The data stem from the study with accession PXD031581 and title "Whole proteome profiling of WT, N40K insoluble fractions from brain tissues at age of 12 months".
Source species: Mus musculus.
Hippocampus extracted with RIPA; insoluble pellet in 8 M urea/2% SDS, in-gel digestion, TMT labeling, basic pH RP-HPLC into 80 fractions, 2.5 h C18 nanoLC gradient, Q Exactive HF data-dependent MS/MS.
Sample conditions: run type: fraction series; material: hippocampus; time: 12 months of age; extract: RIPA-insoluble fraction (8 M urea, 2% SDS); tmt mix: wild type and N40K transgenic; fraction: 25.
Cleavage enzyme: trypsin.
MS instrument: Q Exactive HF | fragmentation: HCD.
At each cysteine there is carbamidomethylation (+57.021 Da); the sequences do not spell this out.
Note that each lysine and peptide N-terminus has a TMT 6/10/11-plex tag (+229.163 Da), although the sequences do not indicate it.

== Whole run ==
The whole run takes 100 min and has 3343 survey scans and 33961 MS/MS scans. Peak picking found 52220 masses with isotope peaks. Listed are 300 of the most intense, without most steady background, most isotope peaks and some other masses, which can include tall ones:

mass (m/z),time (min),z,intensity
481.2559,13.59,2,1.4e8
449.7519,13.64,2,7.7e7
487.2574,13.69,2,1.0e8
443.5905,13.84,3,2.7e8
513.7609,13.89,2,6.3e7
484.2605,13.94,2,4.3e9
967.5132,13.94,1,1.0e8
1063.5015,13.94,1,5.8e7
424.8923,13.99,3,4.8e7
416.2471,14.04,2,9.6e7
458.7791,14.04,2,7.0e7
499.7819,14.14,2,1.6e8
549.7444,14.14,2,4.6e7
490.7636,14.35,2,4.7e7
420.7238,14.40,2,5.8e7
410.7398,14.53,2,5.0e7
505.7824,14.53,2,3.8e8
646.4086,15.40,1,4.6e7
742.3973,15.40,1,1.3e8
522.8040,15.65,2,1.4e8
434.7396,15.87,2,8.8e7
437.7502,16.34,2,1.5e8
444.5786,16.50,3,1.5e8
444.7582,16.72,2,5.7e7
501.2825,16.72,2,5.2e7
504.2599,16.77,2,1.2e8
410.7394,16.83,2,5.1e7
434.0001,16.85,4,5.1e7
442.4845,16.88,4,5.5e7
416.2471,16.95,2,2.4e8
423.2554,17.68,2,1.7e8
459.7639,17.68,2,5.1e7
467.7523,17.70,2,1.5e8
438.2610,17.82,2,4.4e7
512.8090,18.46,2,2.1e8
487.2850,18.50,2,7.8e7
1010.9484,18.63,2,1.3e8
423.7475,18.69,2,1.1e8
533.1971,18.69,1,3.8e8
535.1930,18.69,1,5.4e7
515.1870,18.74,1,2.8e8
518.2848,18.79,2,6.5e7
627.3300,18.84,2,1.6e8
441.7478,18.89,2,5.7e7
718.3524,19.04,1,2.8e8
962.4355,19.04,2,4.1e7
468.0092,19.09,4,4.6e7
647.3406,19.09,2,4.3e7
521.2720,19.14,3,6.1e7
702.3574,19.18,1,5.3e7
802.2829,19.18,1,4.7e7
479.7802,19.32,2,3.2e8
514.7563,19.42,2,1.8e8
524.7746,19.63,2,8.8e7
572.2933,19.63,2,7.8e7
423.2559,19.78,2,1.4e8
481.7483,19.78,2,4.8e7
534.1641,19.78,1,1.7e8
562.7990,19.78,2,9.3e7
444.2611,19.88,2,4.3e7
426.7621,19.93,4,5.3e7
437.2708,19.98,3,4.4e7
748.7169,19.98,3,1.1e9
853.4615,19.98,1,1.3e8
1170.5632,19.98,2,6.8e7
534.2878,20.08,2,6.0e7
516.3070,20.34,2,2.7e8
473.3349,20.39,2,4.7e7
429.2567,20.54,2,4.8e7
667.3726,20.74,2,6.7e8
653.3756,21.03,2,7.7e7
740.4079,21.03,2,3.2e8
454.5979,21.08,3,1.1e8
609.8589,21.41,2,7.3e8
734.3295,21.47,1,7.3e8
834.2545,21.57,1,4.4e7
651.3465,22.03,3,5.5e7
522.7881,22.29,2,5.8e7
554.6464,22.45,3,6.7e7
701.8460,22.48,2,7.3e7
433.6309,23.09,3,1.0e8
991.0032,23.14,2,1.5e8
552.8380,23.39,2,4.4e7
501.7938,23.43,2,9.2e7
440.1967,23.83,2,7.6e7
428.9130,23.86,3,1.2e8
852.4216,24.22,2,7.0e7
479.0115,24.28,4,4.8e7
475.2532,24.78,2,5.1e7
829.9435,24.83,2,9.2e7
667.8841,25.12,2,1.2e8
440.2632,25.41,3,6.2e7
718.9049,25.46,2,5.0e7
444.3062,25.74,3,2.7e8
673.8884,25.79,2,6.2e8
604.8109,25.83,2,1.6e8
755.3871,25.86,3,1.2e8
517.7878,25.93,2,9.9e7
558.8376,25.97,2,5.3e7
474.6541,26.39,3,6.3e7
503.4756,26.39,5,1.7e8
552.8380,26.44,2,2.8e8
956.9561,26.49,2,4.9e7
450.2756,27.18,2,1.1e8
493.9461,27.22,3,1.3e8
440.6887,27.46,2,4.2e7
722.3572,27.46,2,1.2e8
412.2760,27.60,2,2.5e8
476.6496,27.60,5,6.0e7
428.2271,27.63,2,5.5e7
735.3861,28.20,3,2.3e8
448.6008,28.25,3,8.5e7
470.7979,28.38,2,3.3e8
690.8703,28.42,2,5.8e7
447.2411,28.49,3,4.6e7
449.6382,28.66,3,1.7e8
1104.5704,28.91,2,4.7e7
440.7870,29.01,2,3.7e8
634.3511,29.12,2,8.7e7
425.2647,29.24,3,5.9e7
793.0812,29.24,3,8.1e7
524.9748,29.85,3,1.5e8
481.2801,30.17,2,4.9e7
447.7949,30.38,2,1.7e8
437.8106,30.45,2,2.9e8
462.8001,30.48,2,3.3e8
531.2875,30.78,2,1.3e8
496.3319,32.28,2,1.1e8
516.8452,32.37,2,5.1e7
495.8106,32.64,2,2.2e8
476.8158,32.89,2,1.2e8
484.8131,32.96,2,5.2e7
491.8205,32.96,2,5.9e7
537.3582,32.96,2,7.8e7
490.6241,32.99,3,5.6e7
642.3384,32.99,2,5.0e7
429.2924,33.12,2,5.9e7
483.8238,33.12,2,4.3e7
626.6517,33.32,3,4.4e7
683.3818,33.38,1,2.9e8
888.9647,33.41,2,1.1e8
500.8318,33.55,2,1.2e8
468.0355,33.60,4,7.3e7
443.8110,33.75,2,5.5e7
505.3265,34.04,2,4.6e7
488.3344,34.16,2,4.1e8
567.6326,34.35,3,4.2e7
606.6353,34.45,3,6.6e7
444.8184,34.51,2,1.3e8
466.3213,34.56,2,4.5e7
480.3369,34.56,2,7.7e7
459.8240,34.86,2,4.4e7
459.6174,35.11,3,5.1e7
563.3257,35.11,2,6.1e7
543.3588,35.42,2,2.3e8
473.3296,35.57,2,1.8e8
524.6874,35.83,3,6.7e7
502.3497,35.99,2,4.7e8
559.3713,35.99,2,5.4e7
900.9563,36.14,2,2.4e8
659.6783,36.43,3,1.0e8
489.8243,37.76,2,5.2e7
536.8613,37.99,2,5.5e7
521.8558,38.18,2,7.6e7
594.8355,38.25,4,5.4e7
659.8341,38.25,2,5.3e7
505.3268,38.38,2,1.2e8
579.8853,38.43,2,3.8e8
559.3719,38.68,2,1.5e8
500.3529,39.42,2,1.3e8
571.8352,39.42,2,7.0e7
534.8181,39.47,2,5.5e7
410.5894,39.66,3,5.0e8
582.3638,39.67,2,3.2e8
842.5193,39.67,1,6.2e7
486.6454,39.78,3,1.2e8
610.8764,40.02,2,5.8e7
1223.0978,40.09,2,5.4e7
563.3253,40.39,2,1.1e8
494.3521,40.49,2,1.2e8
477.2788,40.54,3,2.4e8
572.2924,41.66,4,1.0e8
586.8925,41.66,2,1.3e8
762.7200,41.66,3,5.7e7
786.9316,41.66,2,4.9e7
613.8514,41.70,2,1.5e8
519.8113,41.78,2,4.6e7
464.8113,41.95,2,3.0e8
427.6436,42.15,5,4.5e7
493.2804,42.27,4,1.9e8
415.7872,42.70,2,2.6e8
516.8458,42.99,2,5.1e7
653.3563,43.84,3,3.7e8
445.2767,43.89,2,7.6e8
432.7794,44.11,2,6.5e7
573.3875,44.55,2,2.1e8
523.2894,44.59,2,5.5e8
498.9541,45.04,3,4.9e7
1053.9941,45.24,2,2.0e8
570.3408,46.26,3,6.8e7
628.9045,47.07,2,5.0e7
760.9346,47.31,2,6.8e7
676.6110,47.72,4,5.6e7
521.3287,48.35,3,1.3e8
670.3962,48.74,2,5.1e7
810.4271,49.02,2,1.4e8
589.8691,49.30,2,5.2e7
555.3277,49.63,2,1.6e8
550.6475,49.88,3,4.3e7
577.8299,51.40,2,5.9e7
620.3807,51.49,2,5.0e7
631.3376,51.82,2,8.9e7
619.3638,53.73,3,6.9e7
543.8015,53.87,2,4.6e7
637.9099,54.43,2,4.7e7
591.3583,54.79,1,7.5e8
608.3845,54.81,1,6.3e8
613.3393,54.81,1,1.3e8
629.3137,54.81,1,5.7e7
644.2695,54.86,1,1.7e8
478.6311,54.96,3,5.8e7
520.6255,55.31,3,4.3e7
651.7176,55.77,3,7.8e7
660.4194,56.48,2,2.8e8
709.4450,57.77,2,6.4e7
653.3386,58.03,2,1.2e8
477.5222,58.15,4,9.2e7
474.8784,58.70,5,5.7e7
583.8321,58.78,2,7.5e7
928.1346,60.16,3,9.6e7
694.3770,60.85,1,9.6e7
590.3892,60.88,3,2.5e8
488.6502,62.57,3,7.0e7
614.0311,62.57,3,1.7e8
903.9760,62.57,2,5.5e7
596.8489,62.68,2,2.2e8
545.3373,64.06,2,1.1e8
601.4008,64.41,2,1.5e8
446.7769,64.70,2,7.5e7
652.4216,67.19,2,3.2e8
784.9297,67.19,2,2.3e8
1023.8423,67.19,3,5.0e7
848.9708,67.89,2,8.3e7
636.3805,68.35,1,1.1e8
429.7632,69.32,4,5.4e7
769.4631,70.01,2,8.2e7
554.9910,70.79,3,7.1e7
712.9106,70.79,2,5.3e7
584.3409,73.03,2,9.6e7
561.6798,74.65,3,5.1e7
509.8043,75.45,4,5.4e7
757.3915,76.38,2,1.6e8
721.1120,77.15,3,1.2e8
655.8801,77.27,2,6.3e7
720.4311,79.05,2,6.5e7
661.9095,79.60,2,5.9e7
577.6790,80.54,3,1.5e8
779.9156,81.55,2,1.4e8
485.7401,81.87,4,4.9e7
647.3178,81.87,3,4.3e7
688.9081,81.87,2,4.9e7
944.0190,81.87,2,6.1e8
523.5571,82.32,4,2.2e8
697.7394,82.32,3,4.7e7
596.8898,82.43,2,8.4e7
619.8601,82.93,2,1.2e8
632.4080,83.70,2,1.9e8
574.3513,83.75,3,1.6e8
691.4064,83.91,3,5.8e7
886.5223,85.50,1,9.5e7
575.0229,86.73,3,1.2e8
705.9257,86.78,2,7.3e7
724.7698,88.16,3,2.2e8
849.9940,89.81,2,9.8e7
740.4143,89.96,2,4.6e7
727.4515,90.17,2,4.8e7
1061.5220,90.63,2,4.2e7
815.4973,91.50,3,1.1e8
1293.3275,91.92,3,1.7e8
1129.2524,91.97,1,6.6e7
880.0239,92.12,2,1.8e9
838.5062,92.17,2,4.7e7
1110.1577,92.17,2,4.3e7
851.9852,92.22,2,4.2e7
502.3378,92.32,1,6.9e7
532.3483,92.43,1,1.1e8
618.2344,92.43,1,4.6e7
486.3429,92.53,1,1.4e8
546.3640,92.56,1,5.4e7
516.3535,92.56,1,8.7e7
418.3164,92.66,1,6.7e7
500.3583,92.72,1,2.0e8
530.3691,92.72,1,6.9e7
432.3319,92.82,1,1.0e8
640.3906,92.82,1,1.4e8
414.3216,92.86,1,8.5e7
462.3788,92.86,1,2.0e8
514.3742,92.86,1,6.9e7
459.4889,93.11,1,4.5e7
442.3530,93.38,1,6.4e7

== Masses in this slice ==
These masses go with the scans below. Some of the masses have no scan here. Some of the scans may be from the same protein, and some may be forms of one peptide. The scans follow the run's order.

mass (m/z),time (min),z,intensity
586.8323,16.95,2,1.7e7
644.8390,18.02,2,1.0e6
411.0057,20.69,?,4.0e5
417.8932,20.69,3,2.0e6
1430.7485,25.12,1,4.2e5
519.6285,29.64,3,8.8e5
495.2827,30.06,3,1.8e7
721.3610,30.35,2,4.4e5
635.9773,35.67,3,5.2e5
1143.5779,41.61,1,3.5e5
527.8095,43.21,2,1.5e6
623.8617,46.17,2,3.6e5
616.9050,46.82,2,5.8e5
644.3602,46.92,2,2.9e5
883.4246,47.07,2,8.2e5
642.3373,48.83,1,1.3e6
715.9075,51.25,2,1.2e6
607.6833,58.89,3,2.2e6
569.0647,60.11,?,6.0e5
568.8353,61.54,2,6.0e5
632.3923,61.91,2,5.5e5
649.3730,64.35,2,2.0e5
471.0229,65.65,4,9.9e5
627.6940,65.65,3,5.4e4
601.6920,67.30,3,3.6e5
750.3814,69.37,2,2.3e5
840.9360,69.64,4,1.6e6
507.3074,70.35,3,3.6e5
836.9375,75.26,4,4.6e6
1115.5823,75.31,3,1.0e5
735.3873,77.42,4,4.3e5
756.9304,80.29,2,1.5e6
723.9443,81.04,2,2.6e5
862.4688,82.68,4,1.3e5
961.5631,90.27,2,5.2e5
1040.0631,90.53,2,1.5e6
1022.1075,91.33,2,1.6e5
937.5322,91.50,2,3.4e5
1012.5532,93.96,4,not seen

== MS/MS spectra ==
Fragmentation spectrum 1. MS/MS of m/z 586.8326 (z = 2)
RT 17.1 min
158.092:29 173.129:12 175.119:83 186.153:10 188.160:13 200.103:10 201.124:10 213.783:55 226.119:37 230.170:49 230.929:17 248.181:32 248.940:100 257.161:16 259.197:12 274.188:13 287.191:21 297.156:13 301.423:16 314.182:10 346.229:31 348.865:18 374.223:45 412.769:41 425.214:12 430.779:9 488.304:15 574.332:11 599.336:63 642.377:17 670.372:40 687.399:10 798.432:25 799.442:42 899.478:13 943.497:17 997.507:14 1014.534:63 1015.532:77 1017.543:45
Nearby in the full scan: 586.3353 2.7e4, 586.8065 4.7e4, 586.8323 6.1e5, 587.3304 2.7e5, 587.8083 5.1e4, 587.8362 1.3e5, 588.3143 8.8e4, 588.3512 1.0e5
What each peak is: 158.092 -> y1-17 | 175.119 -> y1 | 230.170 -> cleaved tag | 257.161 -> y2-17 | 259.197 -> a1 | 274.188 -> y2 | 287.191 -> b1 | 297.156 -> internal PQA | 346.229 -> a2 | 374.223 -> b2 | 425.214 -> internal PQAQ | 574.332 -> y5 | 599.336 -> b4 | 642.377 -> a5 | 670.372 -> b5 | 798.432 -> b6 | 799.442 -> y7 | 899.478 -> b7
Match: GSPQAQTVR
Confidence: 99%

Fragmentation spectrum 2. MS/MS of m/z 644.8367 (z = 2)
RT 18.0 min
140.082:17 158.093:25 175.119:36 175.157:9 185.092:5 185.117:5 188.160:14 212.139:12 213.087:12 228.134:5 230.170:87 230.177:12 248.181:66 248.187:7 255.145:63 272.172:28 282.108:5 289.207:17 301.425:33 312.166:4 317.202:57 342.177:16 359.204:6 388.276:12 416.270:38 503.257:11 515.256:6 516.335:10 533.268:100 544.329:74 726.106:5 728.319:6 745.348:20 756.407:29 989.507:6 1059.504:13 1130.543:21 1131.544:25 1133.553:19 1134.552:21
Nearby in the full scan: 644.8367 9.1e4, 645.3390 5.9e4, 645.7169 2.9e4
What each peak is: 158.093 -> y1-17 | 175.119 -> y1 | 185.092 -> internal SP | 213.087 -> internal PD | 228.134 -> internal VQ | 230.170 -> cleaved tag | 255.145 -> y2-17 | 272.172 -> y2 | 289.207 -> a1 | 317.202 -> b1 | 342.177 -> y3-17 | 359.204 -> y3 | 388.276 -> a2 | 416.270 -> b2 | 515.256 -> y5-18 | 516.335 -> a3 | 533.268 -> y5 | 544.329 -> b3 | 728.319 -> y7-17 | 745.348 -> y7 | 756.407 -> b5
Match: SVQPDSSSPR
Confidence: 99%

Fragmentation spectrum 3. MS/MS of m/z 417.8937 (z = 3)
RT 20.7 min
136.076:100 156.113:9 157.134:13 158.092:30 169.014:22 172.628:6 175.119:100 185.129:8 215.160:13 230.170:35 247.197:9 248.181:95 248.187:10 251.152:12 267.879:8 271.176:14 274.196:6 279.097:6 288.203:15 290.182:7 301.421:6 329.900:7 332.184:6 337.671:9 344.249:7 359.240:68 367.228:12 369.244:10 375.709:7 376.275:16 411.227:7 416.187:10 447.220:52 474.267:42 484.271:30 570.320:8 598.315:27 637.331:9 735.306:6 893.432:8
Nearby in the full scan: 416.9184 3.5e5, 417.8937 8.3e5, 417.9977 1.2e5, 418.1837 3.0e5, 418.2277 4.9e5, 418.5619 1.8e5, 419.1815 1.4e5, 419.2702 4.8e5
What each peak is: 136.076 -> Y immonium | 157.134 -> internal AL-28 | 158.092 -> y1-17 | 175.119 -> y1 | 185.129 -> internal AL | 230.170 -> cleaved tag | 251.152 -> b2^2 | 271.176 -> y2-17 | 279.097 -> internal YD | 288.203 -> y2 | 359.240 -> y3 | 447.220 -> b5^2 | 474.267 -> y4 | 484.271 -> b2-17 | 598.315 -> b3-17 | 637.331 -> y5 | 893.432 -> b5
Match: RDNYDALR
Confidence: 99%

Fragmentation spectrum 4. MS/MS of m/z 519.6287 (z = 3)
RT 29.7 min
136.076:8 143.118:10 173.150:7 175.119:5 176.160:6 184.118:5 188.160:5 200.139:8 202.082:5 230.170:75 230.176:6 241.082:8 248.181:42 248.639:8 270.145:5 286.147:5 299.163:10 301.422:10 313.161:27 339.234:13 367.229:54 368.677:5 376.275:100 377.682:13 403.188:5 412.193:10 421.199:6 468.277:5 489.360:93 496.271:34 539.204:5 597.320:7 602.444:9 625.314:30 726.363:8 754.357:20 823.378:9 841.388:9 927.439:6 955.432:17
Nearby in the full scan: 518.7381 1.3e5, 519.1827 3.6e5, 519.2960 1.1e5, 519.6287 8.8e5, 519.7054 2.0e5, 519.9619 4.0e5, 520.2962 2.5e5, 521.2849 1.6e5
What each peak is: 184.118 -> b1^2 | 202.082 -> internal SN | 230.170 -> cleaved tag | 248.639 -> b2^2 | 313.161 -> b3^2 | 339.234 -> a1 | 367.229 -> b1 | 368.677 -> b4-18^2 | 376.275 -> y1 | 377.682 -> b4^2 | 412.193 -> b5-18^2 | 421.199 -> b5^2 | 468.277 -> a2 | 489.360 -> y2 | 496.271 -> b2 | 597.320 -> a3 | 602.444 -> y3 | 625.314 -> b3 | 726.363 -> a4 | 754.357 -> b4 | 823.378 -> b5-18 | 841.388 -> b5 | 927.439 -> a6 | 955.432 -> b6
Match: HEEESNILK
Confidence: 99%

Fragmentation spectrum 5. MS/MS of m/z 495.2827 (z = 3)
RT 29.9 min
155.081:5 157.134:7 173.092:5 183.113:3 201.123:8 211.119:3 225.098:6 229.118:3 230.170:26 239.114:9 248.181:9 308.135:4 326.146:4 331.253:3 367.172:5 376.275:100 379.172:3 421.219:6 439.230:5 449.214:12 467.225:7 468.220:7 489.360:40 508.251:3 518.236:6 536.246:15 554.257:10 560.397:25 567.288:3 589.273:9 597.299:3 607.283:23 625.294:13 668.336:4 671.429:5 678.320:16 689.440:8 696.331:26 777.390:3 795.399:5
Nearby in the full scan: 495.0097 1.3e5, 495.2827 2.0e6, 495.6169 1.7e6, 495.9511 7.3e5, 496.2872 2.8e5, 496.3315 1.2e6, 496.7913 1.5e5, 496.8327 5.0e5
What each peak is: -
Match: unassigned

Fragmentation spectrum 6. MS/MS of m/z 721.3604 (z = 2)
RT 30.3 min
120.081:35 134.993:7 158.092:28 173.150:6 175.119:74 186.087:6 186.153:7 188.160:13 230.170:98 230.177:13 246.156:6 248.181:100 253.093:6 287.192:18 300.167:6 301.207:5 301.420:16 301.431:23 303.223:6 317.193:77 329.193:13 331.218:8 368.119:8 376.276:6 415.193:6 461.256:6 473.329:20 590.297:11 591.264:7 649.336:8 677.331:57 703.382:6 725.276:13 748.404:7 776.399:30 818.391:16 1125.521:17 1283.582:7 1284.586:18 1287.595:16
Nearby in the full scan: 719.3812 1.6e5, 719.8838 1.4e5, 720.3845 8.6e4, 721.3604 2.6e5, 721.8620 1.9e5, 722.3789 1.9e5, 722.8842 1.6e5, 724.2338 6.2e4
What each peak is: 120.081 -> F immonium | 158.092 -> y1-17 | 175.119 -> y1 | 230.170 -> cleaved tag | 246.156 -> y2 | 287.192 -> b1 | 300.167 -> y3-17 | 317.193 -> y3 | 415.193 -> y4-17 | 461.256 -> b3 | 649.336 -> a5 | 677.331 -> b5 | 748.404 -> a6 | 776.399 -> b6 | 1125.521 -> b9
Match: GSSSEVFSDAAR
Confidence: 99%

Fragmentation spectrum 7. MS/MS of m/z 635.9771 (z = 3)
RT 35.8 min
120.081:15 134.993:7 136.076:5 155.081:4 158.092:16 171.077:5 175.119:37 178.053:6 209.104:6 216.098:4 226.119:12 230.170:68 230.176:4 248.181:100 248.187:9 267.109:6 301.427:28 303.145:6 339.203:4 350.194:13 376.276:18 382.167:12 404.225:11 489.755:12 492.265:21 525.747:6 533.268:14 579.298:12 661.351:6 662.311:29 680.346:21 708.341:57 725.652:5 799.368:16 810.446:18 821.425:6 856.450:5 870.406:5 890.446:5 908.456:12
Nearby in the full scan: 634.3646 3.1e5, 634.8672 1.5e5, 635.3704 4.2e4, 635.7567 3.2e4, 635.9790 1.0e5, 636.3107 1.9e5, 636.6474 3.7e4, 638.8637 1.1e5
What each peak is: 120.081 -> F immonium | 158.092 -> y1-17 | 175.119 -> y1 | 230.170 -> cleaved tag | 404.225 -> y3 | 492.265 -> b2 | 533.268 -> y4 | 579.298 -> b3 | 662.311 -> y5 | 680.346 -> a4 | 708.341 -> b4 | 799.368 -> y6 | 821.425 -> b5 | 870.406 -> y7 | 890.446 -> b6-18 | 908.456 -> b6
Match: FDSELSQAHEETQR
Confidence: 99%

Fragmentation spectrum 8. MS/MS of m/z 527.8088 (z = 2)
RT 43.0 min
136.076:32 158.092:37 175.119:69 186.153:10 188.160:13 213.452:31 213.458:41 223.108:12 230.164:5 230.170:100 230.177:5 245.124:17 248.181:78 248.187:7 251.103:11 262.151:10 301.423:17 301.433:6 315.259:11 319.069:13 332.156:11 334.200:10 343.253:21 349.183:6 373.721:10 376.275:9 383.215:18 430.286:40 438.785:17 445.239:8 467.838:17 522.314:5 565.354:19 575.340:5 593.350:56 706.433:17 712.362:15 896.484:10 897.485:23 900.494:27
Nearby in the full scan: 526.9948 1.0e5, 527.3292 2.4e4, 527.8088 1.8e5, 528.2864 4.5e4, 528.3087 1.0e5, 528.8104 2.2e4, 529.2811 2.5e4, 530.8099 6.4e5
What each peak is: 136.076 -> Y immonium | 158.092 -> y1-17 | 175.119 -> y1 | 223.108 -> internal SY-28 | 230.170 -> cleaved tag | 245.124 -> y2-17 | 251.103 -> internal SY | 262.151 -> y2 | 315.259 -> a1 | 332.156 -> y3-17 | 343.253 -> b1 | 349.183 -> y3 | 430.286 -> b2 | 445.239 -> y4-17 | 565.354 -> a3 | 575.340 -> b3-18 | 593.350 -> b3 | 706.433 -> b4 | 712.362 -> y6
Match: LSYLSSR
Confidence: 99%

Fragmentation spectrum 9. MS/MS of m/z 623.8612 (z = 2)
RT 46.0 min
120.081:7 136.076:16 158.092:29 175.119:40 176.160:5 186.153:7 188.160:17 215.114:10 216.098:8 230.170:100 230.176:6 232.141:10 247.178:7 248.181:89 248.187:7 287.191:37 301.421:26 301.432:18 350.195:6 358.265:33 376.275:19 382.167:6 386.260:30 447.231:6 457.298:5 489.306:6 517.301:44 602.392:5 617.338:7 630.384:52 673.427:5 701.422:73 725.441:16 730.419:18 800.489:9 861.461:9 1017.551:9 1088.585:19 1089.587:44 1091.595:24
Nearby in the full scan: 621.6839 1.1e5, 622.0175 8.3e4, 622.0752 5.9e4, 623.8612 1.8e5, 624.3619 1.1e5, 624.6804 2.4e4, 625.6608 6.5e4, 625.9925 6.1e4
What each peak is: 158.092 -> y1-17 | 175.119 -> y1 | 215.114 -> y2-17 | 216.098 -> internal SQ | 230.170 -> cleaved tag | 232.141 -> y2 | 287.191 -> b1 | 358.265 -> a2 | 386.260 -> b2 | 447.231 -> y4 | 489.306 -> a3 | 517.301 -> b3 | 602.392 -> a4 | 617.338 -> y6 | 630.384 -> b4 | 673.427 -> a5 | 701.422 -> b5 | 730.419 -> y7 | 800.489 -> b6 | 861.461 -> y8
Match: GVMLAVSQGR
Confidence: 99%

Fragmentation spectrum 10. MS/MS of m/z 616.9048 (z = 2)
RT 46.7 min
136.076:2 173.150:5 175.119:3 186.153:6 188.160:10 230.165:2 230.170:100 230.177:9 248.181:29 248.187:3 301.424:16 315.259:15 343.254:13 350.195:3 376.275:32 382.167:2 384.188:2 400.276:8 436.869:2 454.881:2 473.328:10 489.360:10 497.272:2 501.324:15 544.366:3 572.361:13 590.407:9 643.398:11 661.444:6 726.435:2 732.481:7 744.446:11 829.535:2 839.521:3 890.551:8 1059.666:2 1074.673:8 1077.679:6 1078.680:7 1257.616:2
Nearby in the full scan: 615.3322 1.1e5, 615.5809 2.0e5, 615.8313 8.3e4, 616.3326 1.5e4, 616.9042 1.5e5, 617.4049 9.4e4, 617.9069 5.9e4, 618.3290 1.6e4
What each peak is: 230.170 -> cleaved tag | 315.259 -> a1 | 343.254 -> b1 | 376.275 -> y1 | 400.276 -> b2 | 473.328 -> a3 | 489.360 -> y2 | 501.324 -> b3 | 544.366 -> a4 | 572.361 -> b4 | 590.407 -> y3 | 643.398 -> b5 | 661.444 -> y4 | 726.435 -> b6-18 | 732.481 -> y5 | 744.446 -> b6 | 839.521 -> b7-18 | 890.551 -> y7
Match: LGTAATIK
Confidence: 99%

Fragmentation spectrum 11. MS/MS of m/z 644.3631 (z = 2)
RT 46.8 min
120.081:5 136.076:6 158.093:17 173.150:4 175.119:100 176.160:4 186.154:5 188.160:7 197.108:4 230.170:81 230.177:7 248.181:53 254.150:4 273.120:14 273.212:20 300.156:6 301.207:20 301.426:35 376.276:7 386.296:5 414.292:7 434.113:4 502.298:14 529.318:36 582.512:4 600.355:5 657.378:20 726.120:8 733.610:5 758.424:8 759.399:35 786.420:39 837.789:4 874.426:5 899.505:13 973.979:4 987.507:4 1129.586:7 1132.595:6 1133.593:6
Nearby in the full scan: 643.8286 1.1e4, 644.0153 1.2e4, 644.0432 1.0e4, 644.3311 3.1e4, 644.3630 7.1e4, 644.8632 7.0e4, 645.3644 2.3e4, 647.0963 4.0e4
What each peak is: 158.093 -> y1-17 | 175.119 -> y1 | 230.170 -> cleaved tag | 273.120 -> y2-17 | 273.212 -> a1 | 300.156 -> internal LDA | 301.207 -> b1 | 386.296 -> a2 | 414.292 -> b2 | 502.298 -> y4 | 529.318 -> b3 | 600.355 -> b4 | 657.378 -> b5 | 758.424 -> a6 | 759.399 -> y7 | 786.420 -> b6 | 874.426 -> y8 | 899.505 -> b7 | 987.507 -> y9
Match: ALDAGEIVDR
Confidence: 99%

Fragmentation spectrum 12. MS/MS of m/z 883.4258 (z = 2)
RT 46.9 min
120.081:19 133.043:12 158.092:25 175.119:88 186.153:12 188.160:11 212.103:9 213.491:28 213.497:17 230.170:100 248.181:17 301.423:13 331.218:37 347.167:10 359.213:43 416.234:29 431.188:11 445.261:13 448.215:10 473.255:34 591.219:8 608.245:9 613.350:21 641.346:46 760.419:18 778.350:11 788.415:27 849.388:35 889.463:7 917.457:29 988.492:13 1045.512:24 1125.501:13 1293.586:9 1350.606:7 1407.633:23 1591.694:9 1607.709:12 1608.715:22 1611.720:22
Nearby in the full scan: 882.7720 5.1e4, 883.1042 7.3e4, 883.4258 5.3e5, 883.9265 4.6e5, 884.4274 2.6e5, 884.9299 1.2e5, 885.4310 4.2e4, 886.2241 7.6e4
What each peak is: 120.081 -> F immonium | 133.043 -> C(cam) immonium | 158.092 -> y1-17 | 175.119 -> y1 | 212.103 -> internal GGP | 230.170 -> cleaved tag | 331.218 -> a1 | 347.167 -> y3 | 359.213 -> b1 | 416.234 -> b2 | 431.188 -> y4-17 | 445.261 -> a3 | 448.215 -> y4 | 473.255 -> b3 | 591.219 -> y5-17 | 608.245 -> y5 | 613.350 -> a5 | 641.346 -> b5 | 760.419 -> a6 | 778.350 -> y7 | 788.415 -> b6 | 849.388 -> y8 | 889.463 -> a7 | 917.457 -> b7 | 988.492 -> b8 | 1045.512 -> b9 | 1125.501 -> y10 | 1293.586 -> y12 | 1350.606 -> y13 | 1407.633 -> y14
Match: EGGPAFEAGLCTGDR
Confidence: 99%

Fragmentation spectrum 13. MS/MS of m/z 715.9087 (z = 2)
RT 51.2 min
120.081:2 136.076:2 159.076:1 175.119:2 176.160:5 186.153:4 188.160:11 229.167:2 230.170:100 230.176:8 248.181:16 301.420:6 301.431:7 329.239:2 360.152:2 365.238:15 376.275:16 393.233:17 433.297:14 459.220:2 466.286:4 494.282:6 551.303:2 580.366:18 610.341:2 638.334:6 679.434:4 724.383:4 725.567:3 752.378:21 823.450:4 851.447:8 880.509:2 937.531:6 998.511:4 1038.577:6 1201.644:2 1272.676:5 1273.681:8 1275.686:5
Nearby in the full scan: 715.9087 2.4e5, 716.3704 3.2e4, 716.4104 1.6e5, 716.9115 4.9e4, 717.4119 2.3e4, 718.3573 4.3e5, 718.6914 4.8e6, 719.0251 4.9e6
What each peak is: 120.081 -> F immonium | 136.076 -> Y immonium | 159.076 -> internal TG | 230.170 -> cleaved tag | 360.152 -> internal TGSN | 365.238 -> a1 | 376.275 -> y1 | 393.233 -> b1 | 433.297 -> y2 | 466.286 -> a2 | 494.282 -> b2 | 551.303 -> b3 | 580.366 -> y3 | 610.341 -> a4 | 638.334 -> b4 | 679.434 -> y4 | 724.383 -> a5 | 752.378 -> b5 | 823.450 -> a6 | 851.447 -> b6 | 880.509 -> y6 | 937.531 -> y7 | 998.511 -> b7 | 1038.577 -> y8
Match: YTGSNVFGK
Confidence: 99%

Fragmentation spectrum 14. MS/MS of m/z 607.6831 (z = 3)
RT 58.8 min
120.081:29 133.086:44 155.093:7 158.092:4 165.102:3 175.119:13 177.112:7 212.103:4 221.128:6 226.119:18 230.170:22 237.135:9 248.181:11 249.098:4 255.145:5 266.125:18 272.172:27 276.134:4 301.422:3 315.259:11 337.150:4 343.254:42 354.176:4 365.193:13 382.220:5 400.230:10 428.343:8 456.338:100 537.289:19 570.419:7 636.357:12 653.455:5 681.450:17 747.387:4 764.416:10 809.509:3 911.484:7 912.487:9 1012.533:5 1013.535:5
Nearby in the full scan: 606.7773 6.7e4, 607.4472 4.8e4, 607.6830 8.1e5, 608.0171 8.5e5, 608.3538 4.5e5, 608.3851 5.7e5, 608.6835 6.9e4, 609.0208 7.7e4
What each peak is: 120.081 -> F immonium | 158.092 -> y1-17 | 175.119 -> y1 | 226.119 -> internal PQ | 230.170 -> cleaved tag | 237.135 -> internal VH | 255.145 -> y2-17 | 266.125 -> internal HQ | 272.172 -> y2 | 276.134 -> internal FQ | 315.259 -> a1 | 343.254 -> b1 | 354.176 -> internal PQQ | 365.193 -> internal QVH | 382.220 -> y3-18 | 400.230 -> y3 | 428.343 -> a2 | 456.338 -> b2 | 537.289 -> y4 | 636.357 -> y5 | 653.455 -> a4 | 681.450 -> b4 | 747.387 -> y6-17 | 764.416 -> y6 | 809.509 -> b5 | 911.484 -> y7 | 1012.533 -> y8 | 1013.535 -> y8 iso1
Match: LLPQQTFQVHQPR
Confidence: 99%

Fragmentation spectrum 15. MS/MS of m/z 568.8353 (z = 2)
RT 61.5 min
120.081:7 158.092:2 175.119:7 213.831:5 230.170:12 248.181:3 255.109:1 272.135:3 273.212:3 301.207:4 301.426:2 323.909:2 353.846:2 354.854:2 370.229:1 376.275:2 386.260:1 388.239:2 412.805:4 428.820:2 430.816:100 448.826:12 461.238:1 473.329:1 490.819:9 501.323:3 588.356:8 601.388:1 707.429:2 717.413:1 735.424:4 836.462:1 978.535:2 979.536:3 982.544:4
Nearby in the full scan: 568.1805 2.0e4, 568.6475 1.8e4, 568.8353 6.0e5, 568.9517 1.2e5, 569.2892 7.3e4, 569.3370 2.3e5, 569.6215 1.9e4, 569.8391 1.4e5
What each peak is: 120.081 -> F immonium | 158.092 -> y1-17 | 175.119 -> y1 | 230.170 -> cleaved tag | 272.135 -> y2-17 | 273.212 -> a1 | 301.207 -> b1 | 370.229 -> b2-18 | 388.239 -> b2 | 473.329 -> a3 | 501.323 -> b3 | 588.356 -> b4 | 707.429 -> a5 | 717.413 -> b5-18 | 735.424 -> b5 | 836.462 -> y7
Match: ASLSFLNR
Confidence: 99%

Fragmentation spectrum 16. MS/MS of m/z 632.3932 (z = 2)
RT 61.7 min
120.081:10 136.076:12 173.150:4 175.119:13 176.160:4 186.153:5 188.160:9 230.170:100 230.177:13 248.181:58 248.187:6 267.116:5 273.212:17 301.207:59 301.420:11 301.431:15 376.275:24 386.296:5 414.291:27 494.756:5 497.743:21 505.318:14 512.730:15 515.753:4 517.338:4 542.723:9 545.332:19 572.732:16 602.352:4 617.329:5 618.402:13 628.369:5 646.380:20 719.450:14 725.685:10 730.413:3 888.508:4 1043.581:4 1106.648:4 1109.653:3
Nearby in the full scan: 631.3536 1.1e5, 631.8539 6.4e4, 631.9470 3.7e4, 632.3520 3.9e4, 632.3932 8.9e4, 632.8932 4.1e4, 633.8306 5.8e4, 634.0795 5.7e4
What each peak is: 230.170 -> cleaved tag | 273.212 -> a1 | 301.207 -> b1 | 376.275 -> y1 | 386.296 -> a2 | 414.291 -> b2 | 505.318 -> y2 | 517.338 -> a3 | 545.332 -> b3 | 618.402 -> y3 | 628.369 -> b4-18 | 646.380 -> b4 | 719.450 -> y4 | 888.508 -> b6
Match: ALMTIEK
Confidence: 99%

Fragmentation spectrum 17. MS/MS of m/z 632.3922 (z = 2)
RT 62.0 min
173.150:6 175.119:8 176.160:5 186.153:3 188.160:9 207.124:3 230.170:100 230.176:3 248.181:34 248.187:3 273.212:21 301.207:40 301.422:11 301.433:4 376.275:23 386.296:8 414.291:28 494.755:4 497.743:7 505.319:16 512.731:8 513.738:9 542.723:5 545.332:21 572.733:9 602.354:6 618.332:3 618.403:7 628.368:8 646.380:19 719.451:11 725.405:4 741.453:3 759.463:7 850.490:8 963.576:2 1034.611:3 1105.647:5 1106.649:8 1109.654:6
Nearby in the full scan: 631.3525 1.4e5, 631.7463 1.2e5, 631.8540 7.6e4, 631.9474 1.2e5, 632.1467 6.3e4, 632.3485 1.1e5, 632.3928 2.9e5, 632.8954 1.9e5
Same precursor as scan 16 and at about the same time. The peaks in common include that scan's b1, b2, b3, b4, y1, y2, y3 and y4.
What each peak is: 230.170 -> cleaved tag | 273.212 -> a1 | 301.207 -> b1 | 376.275 -> y1 | 386.296 -> a2 | 414.291 -> b2 | 505.319 -> y2 | 545.332 -> b3 | 618.403 -> y3 | 628.368 -> b4-18 | 646.380 -> b4 | 719.451 -> y4 | 741.453 -> b5-18 | 759.463 -> b5 | 850.490 -> y5 | 963.576 -> y6
Match: ALMTIEK
Confidence: 99%

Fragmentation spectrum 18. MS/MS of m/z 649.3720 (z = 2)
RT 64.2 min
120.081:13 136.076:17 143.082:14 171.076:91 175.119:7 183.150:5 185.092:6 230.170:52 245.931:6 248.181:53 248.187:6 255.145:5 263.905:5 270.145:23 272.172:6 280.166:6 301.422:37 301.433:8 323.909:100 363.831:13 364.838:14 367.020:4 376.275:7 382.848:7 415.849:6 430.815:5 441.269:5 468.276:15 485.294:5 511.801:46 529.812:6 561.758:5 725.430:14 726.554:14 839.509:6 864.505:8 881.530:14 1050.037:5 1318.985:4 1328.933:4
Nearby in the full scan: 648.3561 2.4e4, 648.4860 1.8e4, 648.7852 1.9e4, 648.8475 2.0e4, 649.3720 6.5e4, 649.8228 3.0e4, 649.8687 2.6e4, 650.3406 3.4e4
What each peak is: -
Match: no confident match

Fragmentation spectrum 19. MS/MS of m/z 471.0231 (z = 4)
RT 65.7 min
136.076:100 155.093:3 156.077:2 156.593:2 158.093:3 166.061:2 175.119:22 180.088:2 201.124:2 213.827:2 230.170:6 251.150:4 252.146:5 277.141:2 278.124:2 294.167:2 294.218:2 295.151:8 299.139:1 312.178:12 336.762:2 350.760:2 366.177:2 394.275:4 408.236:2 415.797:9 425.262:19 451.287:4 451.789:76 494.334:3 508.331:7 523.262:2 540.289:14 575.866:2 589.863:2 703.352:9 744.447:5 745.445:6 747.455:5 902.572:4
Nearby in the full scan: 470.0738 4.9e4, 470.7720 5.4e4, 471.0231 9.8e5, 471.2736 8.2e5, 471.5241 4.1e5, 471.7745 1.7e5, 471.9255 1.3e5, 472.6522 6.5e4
What each peak is: 136.076 -> Y immonium | 156.593 -> y2^2 | 158.093 -> y1-17 | 175.119 -> y1 | 201.124 -> internal LS | 230.170 -> cleaved tag | 251.150 -> internal IH | 294.167 -> y2-18 | 294.218 -> b1^2 | 295.151 -> y2-17 | 312.178 -> y2 | 350.760 -> b2^2 | 366.177 -> internal DIH | 394.275 -> b3^2 | 408.236 -> y3-17 | 425.262 -> y3 | 451.789 -> b4^2 | 508.331 -> b5^2 | 523.262 -> y4-17 | 540.289 -> y4 | 589.863 -> b6^2 | 703.352 -> y5 | 902.572 -> b4
Match: KLSDLYYDIHR
Confidence: 99%

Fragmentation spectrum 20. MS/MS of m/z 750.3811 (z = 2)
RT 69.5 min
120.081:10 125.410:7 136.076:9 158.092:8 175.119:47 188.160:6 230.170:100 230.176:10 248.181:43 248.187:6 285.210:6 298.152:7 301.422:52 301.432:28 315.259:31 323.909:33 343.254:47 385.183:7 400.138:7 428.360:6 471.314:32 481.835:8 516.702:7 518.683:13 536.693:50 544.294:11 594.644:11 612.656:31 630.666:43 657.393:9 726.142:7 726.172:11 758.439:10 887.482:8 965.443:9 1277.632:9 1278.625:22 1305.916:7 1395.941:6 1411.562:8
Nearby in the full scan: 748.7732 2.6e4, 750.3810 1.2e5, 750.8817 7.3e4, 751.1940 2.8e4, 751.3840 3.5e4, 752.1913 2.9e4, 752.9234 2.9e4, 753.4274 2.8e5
What each peak is: 120.081 -> F immonium | 158.092 -> y1-17 | 175.119 -> y1 | 230.170 -> cleaved tag | 315.259 -> a1 | 343.254 -> b1 | 471.314 -> b2 | 657.393 -> b3 | 758.439 -> b4 | 887.482 -> b5 | 965.443 -> y8-64
Match: LQWTEFSGM[Oxidation]R
Confidence: 99%

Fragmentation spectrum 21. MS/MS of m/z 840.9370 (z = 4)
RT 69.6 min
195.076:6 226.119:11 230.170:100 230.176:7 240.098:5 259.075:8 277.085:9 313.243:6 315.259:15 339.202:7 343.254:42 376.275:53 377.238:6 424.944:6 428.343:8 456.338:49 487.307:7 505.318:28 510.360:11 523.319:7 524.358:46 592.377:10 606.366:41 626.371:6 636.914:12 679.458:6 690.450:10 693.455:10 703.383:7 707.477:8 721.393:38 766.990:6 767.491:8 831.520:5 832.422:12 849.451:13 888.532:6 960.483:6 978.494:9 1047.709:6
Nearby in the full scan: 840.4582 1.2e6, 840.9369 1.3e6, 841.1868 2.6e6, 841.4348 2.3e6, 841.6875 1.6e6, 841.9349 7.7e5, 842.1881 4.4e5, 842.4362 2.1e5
What each peak is: 226.119 -> internal PQ | 230.170 -> cleaved tag | 259.075 -> internal EM[Oxidation]-18 | 277.085 -> internal EM[Oxidation] | 315.259 -> a1 | 339.202 -> internal PQL | 343.254 -> b1 | 376.275 -> y1 | 424.944 -> b7^3 | 428.343 -> a2 | 456.338 -> b2 | 487.307 -> y2-18 | 505.318 -> y2 | 524.358 -> b5^2 | 592.377 -> internal PHK | 606.366 -> y3 | 636.914 -> b7^2 | 690.450 -> b4 | 693.455 -> b8^2 | 703.383 -> y4-18 | 721.393 -> y4 | 766.990 -> b9^2 | 767.491 -> b9^2 iso1 | 832.422 -> y5-17 | 849.451 -> y5 | 888.532 -> b11^2 | 960.483 -> y6-18 | 978.494 -> y6 | 1047.709 -> b5
Match: LLPHKPQLFQDNCGEM[Oxidation]EQDTEK
Confidence: 99%

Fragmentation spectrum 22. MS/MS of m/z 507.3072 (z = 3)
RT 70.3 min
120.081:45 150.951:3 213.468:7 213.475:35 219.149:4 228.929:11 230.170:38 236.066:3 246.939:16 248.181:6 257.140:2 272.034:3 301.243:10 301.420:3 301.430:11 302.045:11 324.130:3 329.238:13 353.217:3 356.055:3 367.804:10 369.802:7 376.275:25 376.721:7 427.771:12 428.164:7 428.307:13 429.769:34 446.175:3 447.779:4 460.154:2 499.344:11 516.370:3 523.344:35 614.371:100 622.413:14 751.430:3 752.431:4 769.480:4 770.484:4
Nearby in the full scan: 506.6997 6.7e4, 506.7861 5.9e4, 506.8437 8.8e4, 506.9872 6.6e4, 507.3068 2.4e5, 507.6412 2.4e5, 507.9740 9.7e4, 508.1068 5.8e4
What each peak is: 120.081 -> F immonium | 230.170 -> cleaved tag | 301.243 -> a1 | 324.130 -> internal ADH | 329.238 -> b1 | 376.275 -> y1 | 428.307 -> b2 | 499.344 -> b3 | 523.344 -> y2 | 614.371 -> b4 | 622.413 -> y3 | 751.430 -> b5 | 769.480 -> y4
Match: VVADHFVFK
Confidence: 99%

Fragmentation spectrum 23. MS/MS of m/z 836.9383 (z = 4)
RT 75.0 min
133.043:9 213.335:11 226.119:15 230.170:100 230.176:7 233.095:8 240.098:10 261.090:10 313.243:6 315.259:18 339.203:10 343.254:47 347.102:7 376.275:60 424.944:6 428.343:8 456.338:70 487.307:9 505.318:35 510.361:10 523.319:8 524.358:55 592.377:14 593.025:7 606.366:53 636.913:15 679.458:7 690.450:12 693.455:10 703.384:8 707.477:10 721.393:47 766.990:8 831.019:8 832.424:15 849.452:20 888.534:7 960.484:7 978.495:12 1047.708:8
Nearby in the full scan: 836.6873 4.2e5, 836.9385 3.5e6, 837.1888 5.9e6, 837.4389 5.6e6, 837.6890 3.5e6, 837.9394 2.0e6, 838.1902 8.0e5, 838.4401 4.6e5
Compared with scan 21, the neutral mass is about 15.99 Da lighter. Recurring here: that scan's b9^2, b11^2, y1, y2, y3, y4, y5 and y6.
What each peak is: 133.043 -> C(cam) immonium | 226.119 -> internal PQ | 230.170 -> cleaved tag | 233.095 -> internal EM-28 | 261.090 -> internal EM | 315.259 -> a1 | 339.203 -> internal PQL | 343.254 -> b1 | 347.102 -> internal CGE | 376.275 -> y1 | 424.944 -> b7^3 | 428.343 -> a2 | 456.338 -> b2 | 487.307 -> y2-18 | 505.318 -> y2 | 524.358 -> b5^2 | 592.377 -> internal PHK | 606.366 -> y3 | 636.913 -> b7^2 | 690.450 -> b4 | 693.455 -> b8^2 | 703.384 -> y4-18 | 721.393 -> y4 | 766.990 -> b9^2 | 831.019 -> b10^2 | 849.452 -> y5 | 888.534 -> b11^2 | 960.484 -> y6-18 | 978.495 -> y6 | 1047.708 -> b5
Match: LLPHKPQLFQDNCGEMEQDTEK
Confidence: 99%

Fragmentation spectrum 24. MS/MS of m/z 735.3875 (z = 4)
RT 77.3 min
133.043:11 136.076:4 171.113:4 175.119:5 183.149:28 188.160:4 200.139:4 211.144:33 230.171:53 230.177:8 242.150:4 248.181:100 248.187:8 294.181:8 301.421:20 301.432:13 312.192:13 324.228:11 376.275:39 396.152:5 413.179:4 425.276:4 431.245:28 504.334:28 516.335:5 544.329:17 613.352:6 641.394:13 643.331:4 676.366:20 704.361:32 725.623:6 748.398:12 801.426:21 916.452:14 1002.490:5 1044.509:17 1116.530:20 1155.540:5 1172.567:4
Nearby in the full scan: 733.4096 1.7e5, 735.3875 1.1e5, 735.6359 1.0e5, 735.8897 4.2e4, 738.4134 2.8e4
What each peak is: 133.043 -> C(cam) immonium | 183.149 -> internal PL-28 | 211.144 -> internal PL | 230.171 -> cleaved tag | 242.150 -> internal LQ | 294.181 -> internal LTP-18 | 312.192 -> internal LTP | 324.228 -> internal PLL | 376.275 -> y1 | 413.179 -> internal PSGGN | 425.276 -> internal ILTP | 431.245 -> b2 | 504.334 -> y2 | 516.335 -> a3 | 544.329 -> b3 | 641.394 -> y3 | 643.331 -> y8^2 | 676.366 -> a4 | 704.361 -> b4 | 748.398 -> y10^2 | 916.452 -> y5 | 1002.490 -> b8 | 1044.509 -> y6 | 1116.530 -> b9 | 1155.540 -> y7-17 | 1172.567 -> y7
Match: NSLCPSGGNILTPLLQQDCHQK
Confidence: 99%

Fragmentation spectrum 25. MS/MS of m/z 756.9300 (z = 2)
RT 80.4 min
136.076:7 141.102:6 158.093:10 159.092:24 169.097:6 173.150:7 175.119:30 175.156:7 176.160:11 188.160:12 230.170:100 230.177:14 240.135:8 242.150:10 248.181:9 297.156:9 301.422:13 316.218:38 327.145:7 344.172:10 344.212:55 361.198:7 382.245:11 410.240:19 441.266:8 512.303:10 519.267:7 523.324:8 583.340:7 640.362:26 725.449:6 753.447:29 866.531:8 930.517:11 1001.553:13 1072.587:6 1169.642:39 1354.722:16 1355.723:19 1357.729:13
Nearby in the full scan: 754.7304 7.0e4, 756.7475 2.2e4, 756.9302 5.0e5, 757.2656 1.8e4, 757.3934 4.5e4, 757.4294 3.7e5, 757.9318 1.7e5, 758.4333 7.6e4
What each peak is: 141.102 -> internal PA-28 | 158.093 -> y1-17 | 159.092 -> W immonium | 169.097 -> internal PA | 175.119 -> y1 | 230.170 -> cleaved tag | 240.135 -> internal PAA | 242.150 -> internal IQ | 297.156 -> internal PAAG | 316.218 -> a1 | 344.172 -> y2-17 | 344.212 -> b1 | 361.198 -> y2 | 410.240 -> internal PAAGL | 441.266 -> b2 | 512.303 -> b3 | 519.267 -> y4 | 523.324 -> internal PAAGLI | 583.340 -> b4 | 640.362 -> b5 | 725.449 -> a6 | 753.447 -> b6 | 866.531 -> b7 | 930.517 -> y8 | 1001.553 -> y9 | 1072.587 -> y10 | 1169.642 -> y11
Match: NPAAGLIQSAWR
Confidence: 99%

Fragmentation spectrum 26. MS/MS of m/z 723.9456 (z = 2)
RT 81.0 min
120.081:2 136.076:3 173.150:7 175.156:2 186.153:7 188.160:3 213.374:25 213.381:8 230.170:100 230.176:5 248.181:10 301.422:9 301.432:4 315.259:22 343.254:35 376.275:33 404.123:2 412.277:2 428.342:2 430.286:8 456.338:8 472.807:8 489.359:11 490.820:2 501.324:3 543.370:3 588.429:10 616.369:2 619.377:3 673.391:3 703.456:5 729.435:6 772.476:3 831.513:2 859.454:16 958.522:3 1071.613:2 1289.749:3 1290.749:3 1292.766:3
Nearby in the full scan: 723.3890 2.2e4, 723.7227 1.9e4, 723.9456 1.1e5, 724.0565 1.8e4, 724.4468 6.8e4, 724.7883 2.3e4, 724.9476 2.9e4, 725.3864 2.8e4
What each peak is: 230.170 -> cleaved tag | 315.259 -> a1 | 343.254 -> b1 | 376.275 -> y1 | 404.123 -> internal CGAD | 428.342 -> a2 | 456.338 -> b2 | 489.359 -> y2 | 588.429 -> y3 | 616.369 -> b3 | 673.391 -> b4 | 703.456 -> y4 | 831.513 -> y6 | 859.454 -> b6 | 958.522 -> b7 | 1071.613 -> b8
Match: LLCGADVLK
Confidence: 99%

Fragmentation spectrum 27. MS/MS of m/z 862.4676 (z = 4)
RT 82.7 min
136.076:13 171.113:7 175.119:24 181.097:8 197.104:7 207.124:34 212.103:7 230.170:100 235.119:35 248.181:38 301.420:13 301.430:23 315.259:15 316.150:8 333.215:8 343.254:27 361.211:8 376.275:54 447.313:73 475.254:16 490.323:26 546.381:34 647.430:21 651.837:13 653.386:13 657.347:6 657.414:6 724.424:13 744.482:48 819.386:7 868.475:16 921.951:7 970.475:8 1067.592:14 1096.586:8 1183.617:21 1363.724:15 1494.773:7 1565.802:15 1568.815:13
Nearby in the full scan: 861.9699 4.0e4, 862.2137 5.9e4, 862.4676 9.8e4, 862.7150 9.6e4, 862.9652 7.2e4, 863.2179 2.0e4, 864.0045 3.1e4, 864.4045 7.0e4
What each peak is: 136.076 -> Y immonium | 171.113 -> internal GL | 207.124 -> internal PH-28 | 212.103 -> internal NP | 230.170 -> cleaved tag | 235.119 -> internal PH | 315.259 -> a1 | 316.150 -> internal LDS | 343.254 -> b1 | 376.275 -> y1 | 447.313 -> y2 | 490.323 -> b2 | 546.381 -> y3 | 647.430 -> y4 | 651.837 -> b10-18^2 | 653.386 -> b3 | 724.424 -> b4 | 744.482 -> y5 | 868.475 -> b6 | 1096.586 -> b8 | 1183.617 -> b9
Match: IFYASGLDSHYQTEPHVLAGTANPTVAK via the M+1 peak
Confidence: 80%
Other possibilities: IFYASGLDSHYQ[Deamidated]TEPHVLAGTANPTVAK (prob. 5%)
A deamidated peptide is hard to tell from a heavier isotope of the unmodified one.

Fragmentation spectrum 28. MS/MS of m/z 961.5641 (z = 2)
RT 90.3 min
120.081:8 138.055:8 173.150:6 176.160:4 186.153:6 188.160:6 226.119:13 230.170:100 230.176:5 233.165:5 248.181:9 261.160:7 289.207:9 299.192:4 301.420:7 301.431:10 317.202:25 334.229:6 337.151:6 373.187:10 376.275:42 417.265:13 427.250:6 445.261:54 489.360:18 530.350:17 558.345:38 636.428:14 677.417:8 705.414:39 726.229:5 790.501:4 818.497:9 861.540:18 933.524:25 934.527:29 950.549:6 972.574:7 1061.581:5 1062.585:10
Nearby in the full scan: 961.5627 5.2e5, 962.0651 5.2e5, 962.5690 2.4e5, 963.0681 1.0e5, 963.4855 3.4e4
What each peak is: 120.081 -> F immonium | 226.119 -> internal QP | 230.170 -> cleaved tag | 233.165 -> internal LF-28 | 261.160 -> internal LF | 289.207 -> a1 | 317.202 -> b1 | 373.187 -> internal PQF | 376.275 -> y1 | 417.265 -> a2 | 427.250 -> b2-18 | 445.261 -> b2 | 489.360 -> y2 | 530.350 -> a3 | 558.345 -> b3 | 636.428 -> y3 | 677.417 -> a4 | 705.414 -> b4 | 790.501 -> a5 | 818.497 -> b5 | 861.540 -> y5 | 933.524 -> b6 | 934.527 -> b6 iso1 | 972.574 -> y6-17 | 1061.581 -> b7
Match: SQLFIDQPQFLK
Confidence: 99%

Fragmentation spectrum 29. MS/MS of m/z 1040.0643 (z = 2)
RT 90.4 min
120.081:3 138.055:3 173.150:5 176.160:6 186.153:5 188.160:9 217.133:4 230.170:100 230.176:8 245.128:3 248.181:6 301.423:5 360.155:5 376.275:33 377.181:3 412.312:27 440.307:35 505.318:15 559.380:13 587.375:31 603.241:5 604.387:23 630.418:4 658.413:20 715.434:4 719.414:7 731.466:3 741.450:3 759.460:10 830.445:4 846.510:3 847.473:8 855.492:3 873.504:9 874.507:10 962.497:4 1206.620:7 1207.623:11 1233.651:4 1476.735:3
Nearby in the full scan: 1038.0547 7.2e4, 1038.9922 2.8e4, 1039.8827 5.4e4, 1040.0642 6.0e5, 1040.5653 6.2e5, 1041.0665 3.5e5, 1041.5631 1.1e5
What each peak is: 120.081 -> F immonium | 217.133 -> internal PF-28 | 230.170 -> cleaved tag | 245.128 -> internal PF | 360.155 -> internal PFD | 376.275 -> y1 | 412.312 -> a2 | 440.307 -> b2 | 505.318 -> y2 | 559.380 -> a3 | 587.375 -> b3 | 603.241 -> internal PFDQD | 604.387 -> y3 | 630.418 -> a4 | 658.413 -> b4 | 719.414 -> y4 | 731.466 -> a5 | 741.450 -> b5-18 | 759.460 -> b5 | 830.445 -> y5-17 | 847.473 -> y5 | 855.492 -> b6-18 | 873.504 -> b6 | 874.507 -> b6 iso1 | 962.497 -> y6 | 1206.620 -> y8
Match: PLFATNPFDQDVEK
Confidence: 99%

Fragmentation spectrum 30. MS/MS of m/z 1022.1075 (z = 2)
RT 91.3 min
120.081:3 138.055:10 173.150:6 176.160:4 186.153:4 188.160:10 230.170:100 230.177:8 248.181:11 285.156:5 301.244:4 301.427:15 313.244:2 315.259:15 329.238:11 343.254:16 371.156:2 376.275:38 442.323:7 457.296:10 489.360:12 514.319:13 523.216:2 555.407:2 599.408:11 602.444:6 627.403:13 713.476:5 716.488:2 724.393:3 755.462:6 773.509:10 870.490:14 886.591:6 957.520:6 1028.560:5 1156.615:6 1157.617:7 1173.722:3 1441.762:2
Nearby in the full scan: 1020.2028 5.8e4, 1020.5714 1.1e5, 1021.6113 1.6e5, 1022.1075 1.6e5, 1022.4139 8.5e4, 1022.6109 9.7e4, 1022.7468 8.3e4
What each peak is: 230.170 -> cleaved tag | 285.156 -> internal NGL | 315.259 -> a1 | 343.254 -> b1 | 376.275 -> y1 | 457.296 -> b2 | 489.360 -> y2 | 514.319 -> b3 | 599.408 -> a4 | 602.444 -> y3 | 627.403 -> b4 | 716.488 -> y4 | 755.462 -> b5 | 773.509 -> y5 | 870.490 -> b6 | 886.591 -> y6 | 957.520 -> b7 | 1028.560 -> b8 | 1156.615 -> b9 | 1157.617 -> b9 iso1
Match: LNGLQDSAQLGNLLK via the M+1 peak
Confidence: 99%

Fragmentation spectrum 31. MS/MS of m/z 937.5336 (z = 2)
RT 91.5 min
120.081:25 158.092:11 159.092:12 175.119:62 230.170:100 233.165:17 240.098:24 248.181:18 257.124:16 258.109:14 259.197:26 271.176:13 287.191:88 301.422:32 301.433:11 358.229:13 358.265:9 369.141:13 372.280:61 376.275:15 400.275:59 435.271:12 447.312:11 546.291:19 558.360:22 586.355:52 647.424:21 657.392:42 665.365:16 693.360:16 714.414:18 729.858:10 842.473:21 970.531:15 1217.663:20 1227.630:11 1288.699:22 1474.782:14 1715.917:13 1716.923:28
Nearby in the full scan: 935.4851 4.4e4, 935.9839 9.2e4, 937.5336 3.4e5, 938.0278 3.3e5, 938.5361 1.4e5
What each peak is: 120.081 -> F immonium | 158.092 -> y1-17 | 159.092 -> W immonium | 175.119 -> y1 | 230.170 -> cleaved tag | 240.098 -> internal QE-18 | 257.124 -> internal QQ | 258.109 -> internal QE | 259.197 -> a1 | 271.176 -> y2-17 | 287.191 -> b1 | 372.280 -> a2 | 400.275 -> b2 | 435.271 -> y3 | 558.360 -> a3 | 586.355 -> b3 | 647.424 -> y5 | 657.392 -> b4 | 714.414 -> b5 | 842.473 -> b6 | 970.531 -> b7 | 1217.663 -> y10 | 1227.630 -> b9 | 1288.699 -> y11 | 1474.782 -> y12
Match: GLWAGQQQELVFLR
Confidence: 99%

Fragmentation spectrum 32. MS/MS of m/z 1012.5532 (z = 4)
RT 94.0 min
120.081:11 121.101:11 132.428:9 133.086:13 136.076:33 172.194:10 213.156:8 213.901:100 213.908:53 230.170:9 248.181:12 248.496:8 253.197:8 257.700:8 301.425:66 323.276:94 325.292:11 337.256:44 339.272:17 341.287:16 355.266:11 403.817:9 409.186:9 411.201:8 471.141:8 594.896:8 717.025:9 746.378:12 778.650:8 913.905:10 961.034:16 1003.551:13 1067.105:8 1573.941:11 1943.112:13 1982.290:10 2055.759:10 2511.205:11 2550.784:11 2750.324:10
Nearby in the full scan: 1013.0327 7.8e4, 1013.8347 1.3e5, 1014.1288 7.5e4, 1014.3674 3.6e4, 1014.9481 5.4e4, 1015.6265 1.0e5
What each peak is: -
Match: unassigned

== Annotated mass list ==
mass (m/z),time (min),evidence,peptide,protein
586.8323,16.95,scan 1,GSPQAQTVR,Kcnq2
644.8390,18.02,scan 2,SVQPDSSSPR,Pcnx1
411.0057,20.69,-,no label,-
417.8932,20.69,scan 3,RDNYDALR,Otulinl
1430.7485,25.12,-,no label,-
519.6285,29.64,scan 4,HEEESNILK,Rb1cc1
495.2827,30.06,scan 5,no label,-
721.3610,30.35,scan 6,GSSSEVFSDAAR,Arhgap21
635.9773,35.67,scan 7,FDSELSQAHEETQR,Myo18a
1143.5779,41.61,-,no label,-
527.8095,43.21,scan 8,LSYLSSR,Tenm3 (or a close relative)
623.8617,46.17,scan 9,GVMLAVSQGR,Tenm3
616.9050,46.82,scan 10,LGTAATIK,Pcnx1
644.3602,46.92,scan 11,ALDAGEIVDR,Pcnx1
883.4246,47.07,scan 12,EGGPAFEAGLCTGDR,Arhgap21
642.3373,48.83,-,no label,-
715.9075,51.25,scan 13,YTGSNVFGK,Otulinl
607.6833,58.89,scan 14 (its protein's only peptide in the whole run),LLPQQTFQVHQPR,Pacrg (rests on one peptide)
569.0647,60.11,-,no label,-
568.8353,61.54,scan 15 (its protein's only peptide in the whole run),ASLSFLNR,Abhd10 (rests on one peptide)
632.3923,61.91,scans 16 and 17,ALMTIEK,Rb1cc1
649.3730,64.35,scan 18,no label,-
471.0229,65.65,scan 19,KLSDLYYDIHR,Dock10
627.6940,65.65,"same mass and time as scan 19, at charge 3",KLSDLYYDIHR,Dock10
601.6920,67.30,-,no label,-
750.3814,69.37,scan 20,LQWTEFSGM[Oxidation]R,Otulinl
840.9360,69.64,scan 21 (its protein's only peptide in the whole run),LLPHKPQLFQDNCGEM[Oxidation]EQDTEK,Endod1 (rests on one peptide)
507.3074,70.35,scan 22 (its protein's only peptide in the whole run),VVADHFVFK,Tmem68 (rests on one peptide)
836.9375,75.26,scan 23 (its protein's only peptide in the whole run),LLPHKPQLFQDNCGEMEQDTEK,Endod1 (rests on one peptide)
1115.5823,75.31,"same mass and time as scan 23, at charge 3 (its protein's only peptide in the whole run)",LLPHKPQLFQDNCGEMEQDTEK,Endod1 (rests on one peptide)
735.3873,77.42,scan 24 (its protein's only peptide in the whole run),NSLCPSGGNILTPLLQQDCHQK,Cd81 (rests on one peptide)
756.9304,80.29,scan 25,NPAAGLIQSAWR,Kcnq2
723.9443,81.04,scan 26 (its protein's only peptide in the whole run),LLCGADVLK,Nmnat3 (rests on one peptide)
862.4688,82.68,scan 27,IFYASGLDSHYQTEPHVLAGTANPTVAK via the M+1 peak (uncertain),Tenm3
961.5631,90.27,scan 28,SQLFIDQPQFLK,Tenm3
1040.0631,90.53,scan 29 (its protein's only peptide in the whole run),PLFATNPFDQDVEK,Stam (rests on one peptide)
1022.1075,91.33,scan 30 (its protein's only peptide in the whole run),LNGLQDSAQLGNLLK via the M+1 peak,Ppp1r37 (rests on one peptide)
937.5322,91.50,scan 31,GLWAGQQQELVFLR,Pcnx1 (or a close relative)
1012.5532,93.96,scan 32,no label,-

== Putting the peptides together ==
- Scans 1 and 25: 2 peptides of Potassium voltage-gated channel subfamily KQT member 2 (Kcnq2, Q9Z351). These scans cover residues 334-345 and 428-436 of its 759 residues.
- Scans 2, 10, 11 and 31: 4 peptides of Pecanex-like protein 1 (Pcnx1, Q9QYC1). These scans cover residues 84-93, 164-171, 1054-1063 and 1951-1964 of its 2344 residues. 1 of the peptides could also come from a close relative.
- Scans 3, 13 and 20: 3 peptides of Inactive ubiquitin thioesterase OTULINL (Otulinl, Q3TVP5). These scans cover residues 132-139, 187-195 and 205-214 of its 353 residues.
- Scans 4, 16 and 17: 2 peptides of RB1-inducible coiled-coil protein 1 (Rb1cc1, Q9ESK9). These scans cover residues 1123-1129 and 1140-1148 of its 1588 residues.
- Scans 6 and 12: 2 peptides of Rho GTPase-activating protein 21 (Arhgap21, Q6DFV3). These scans cover residues 115-129 and 917-928 of its 1945 residues.
- Scans 8, 9, 27 and 28: 4 peptides of Teneurin-3 (Tenm3, Q9WTS6). These scans cover residues 406-417, 1013-1019, 1722-1749 and 2515-2524 of its 2715 residues. 1 of the peptides could also come from a close relative.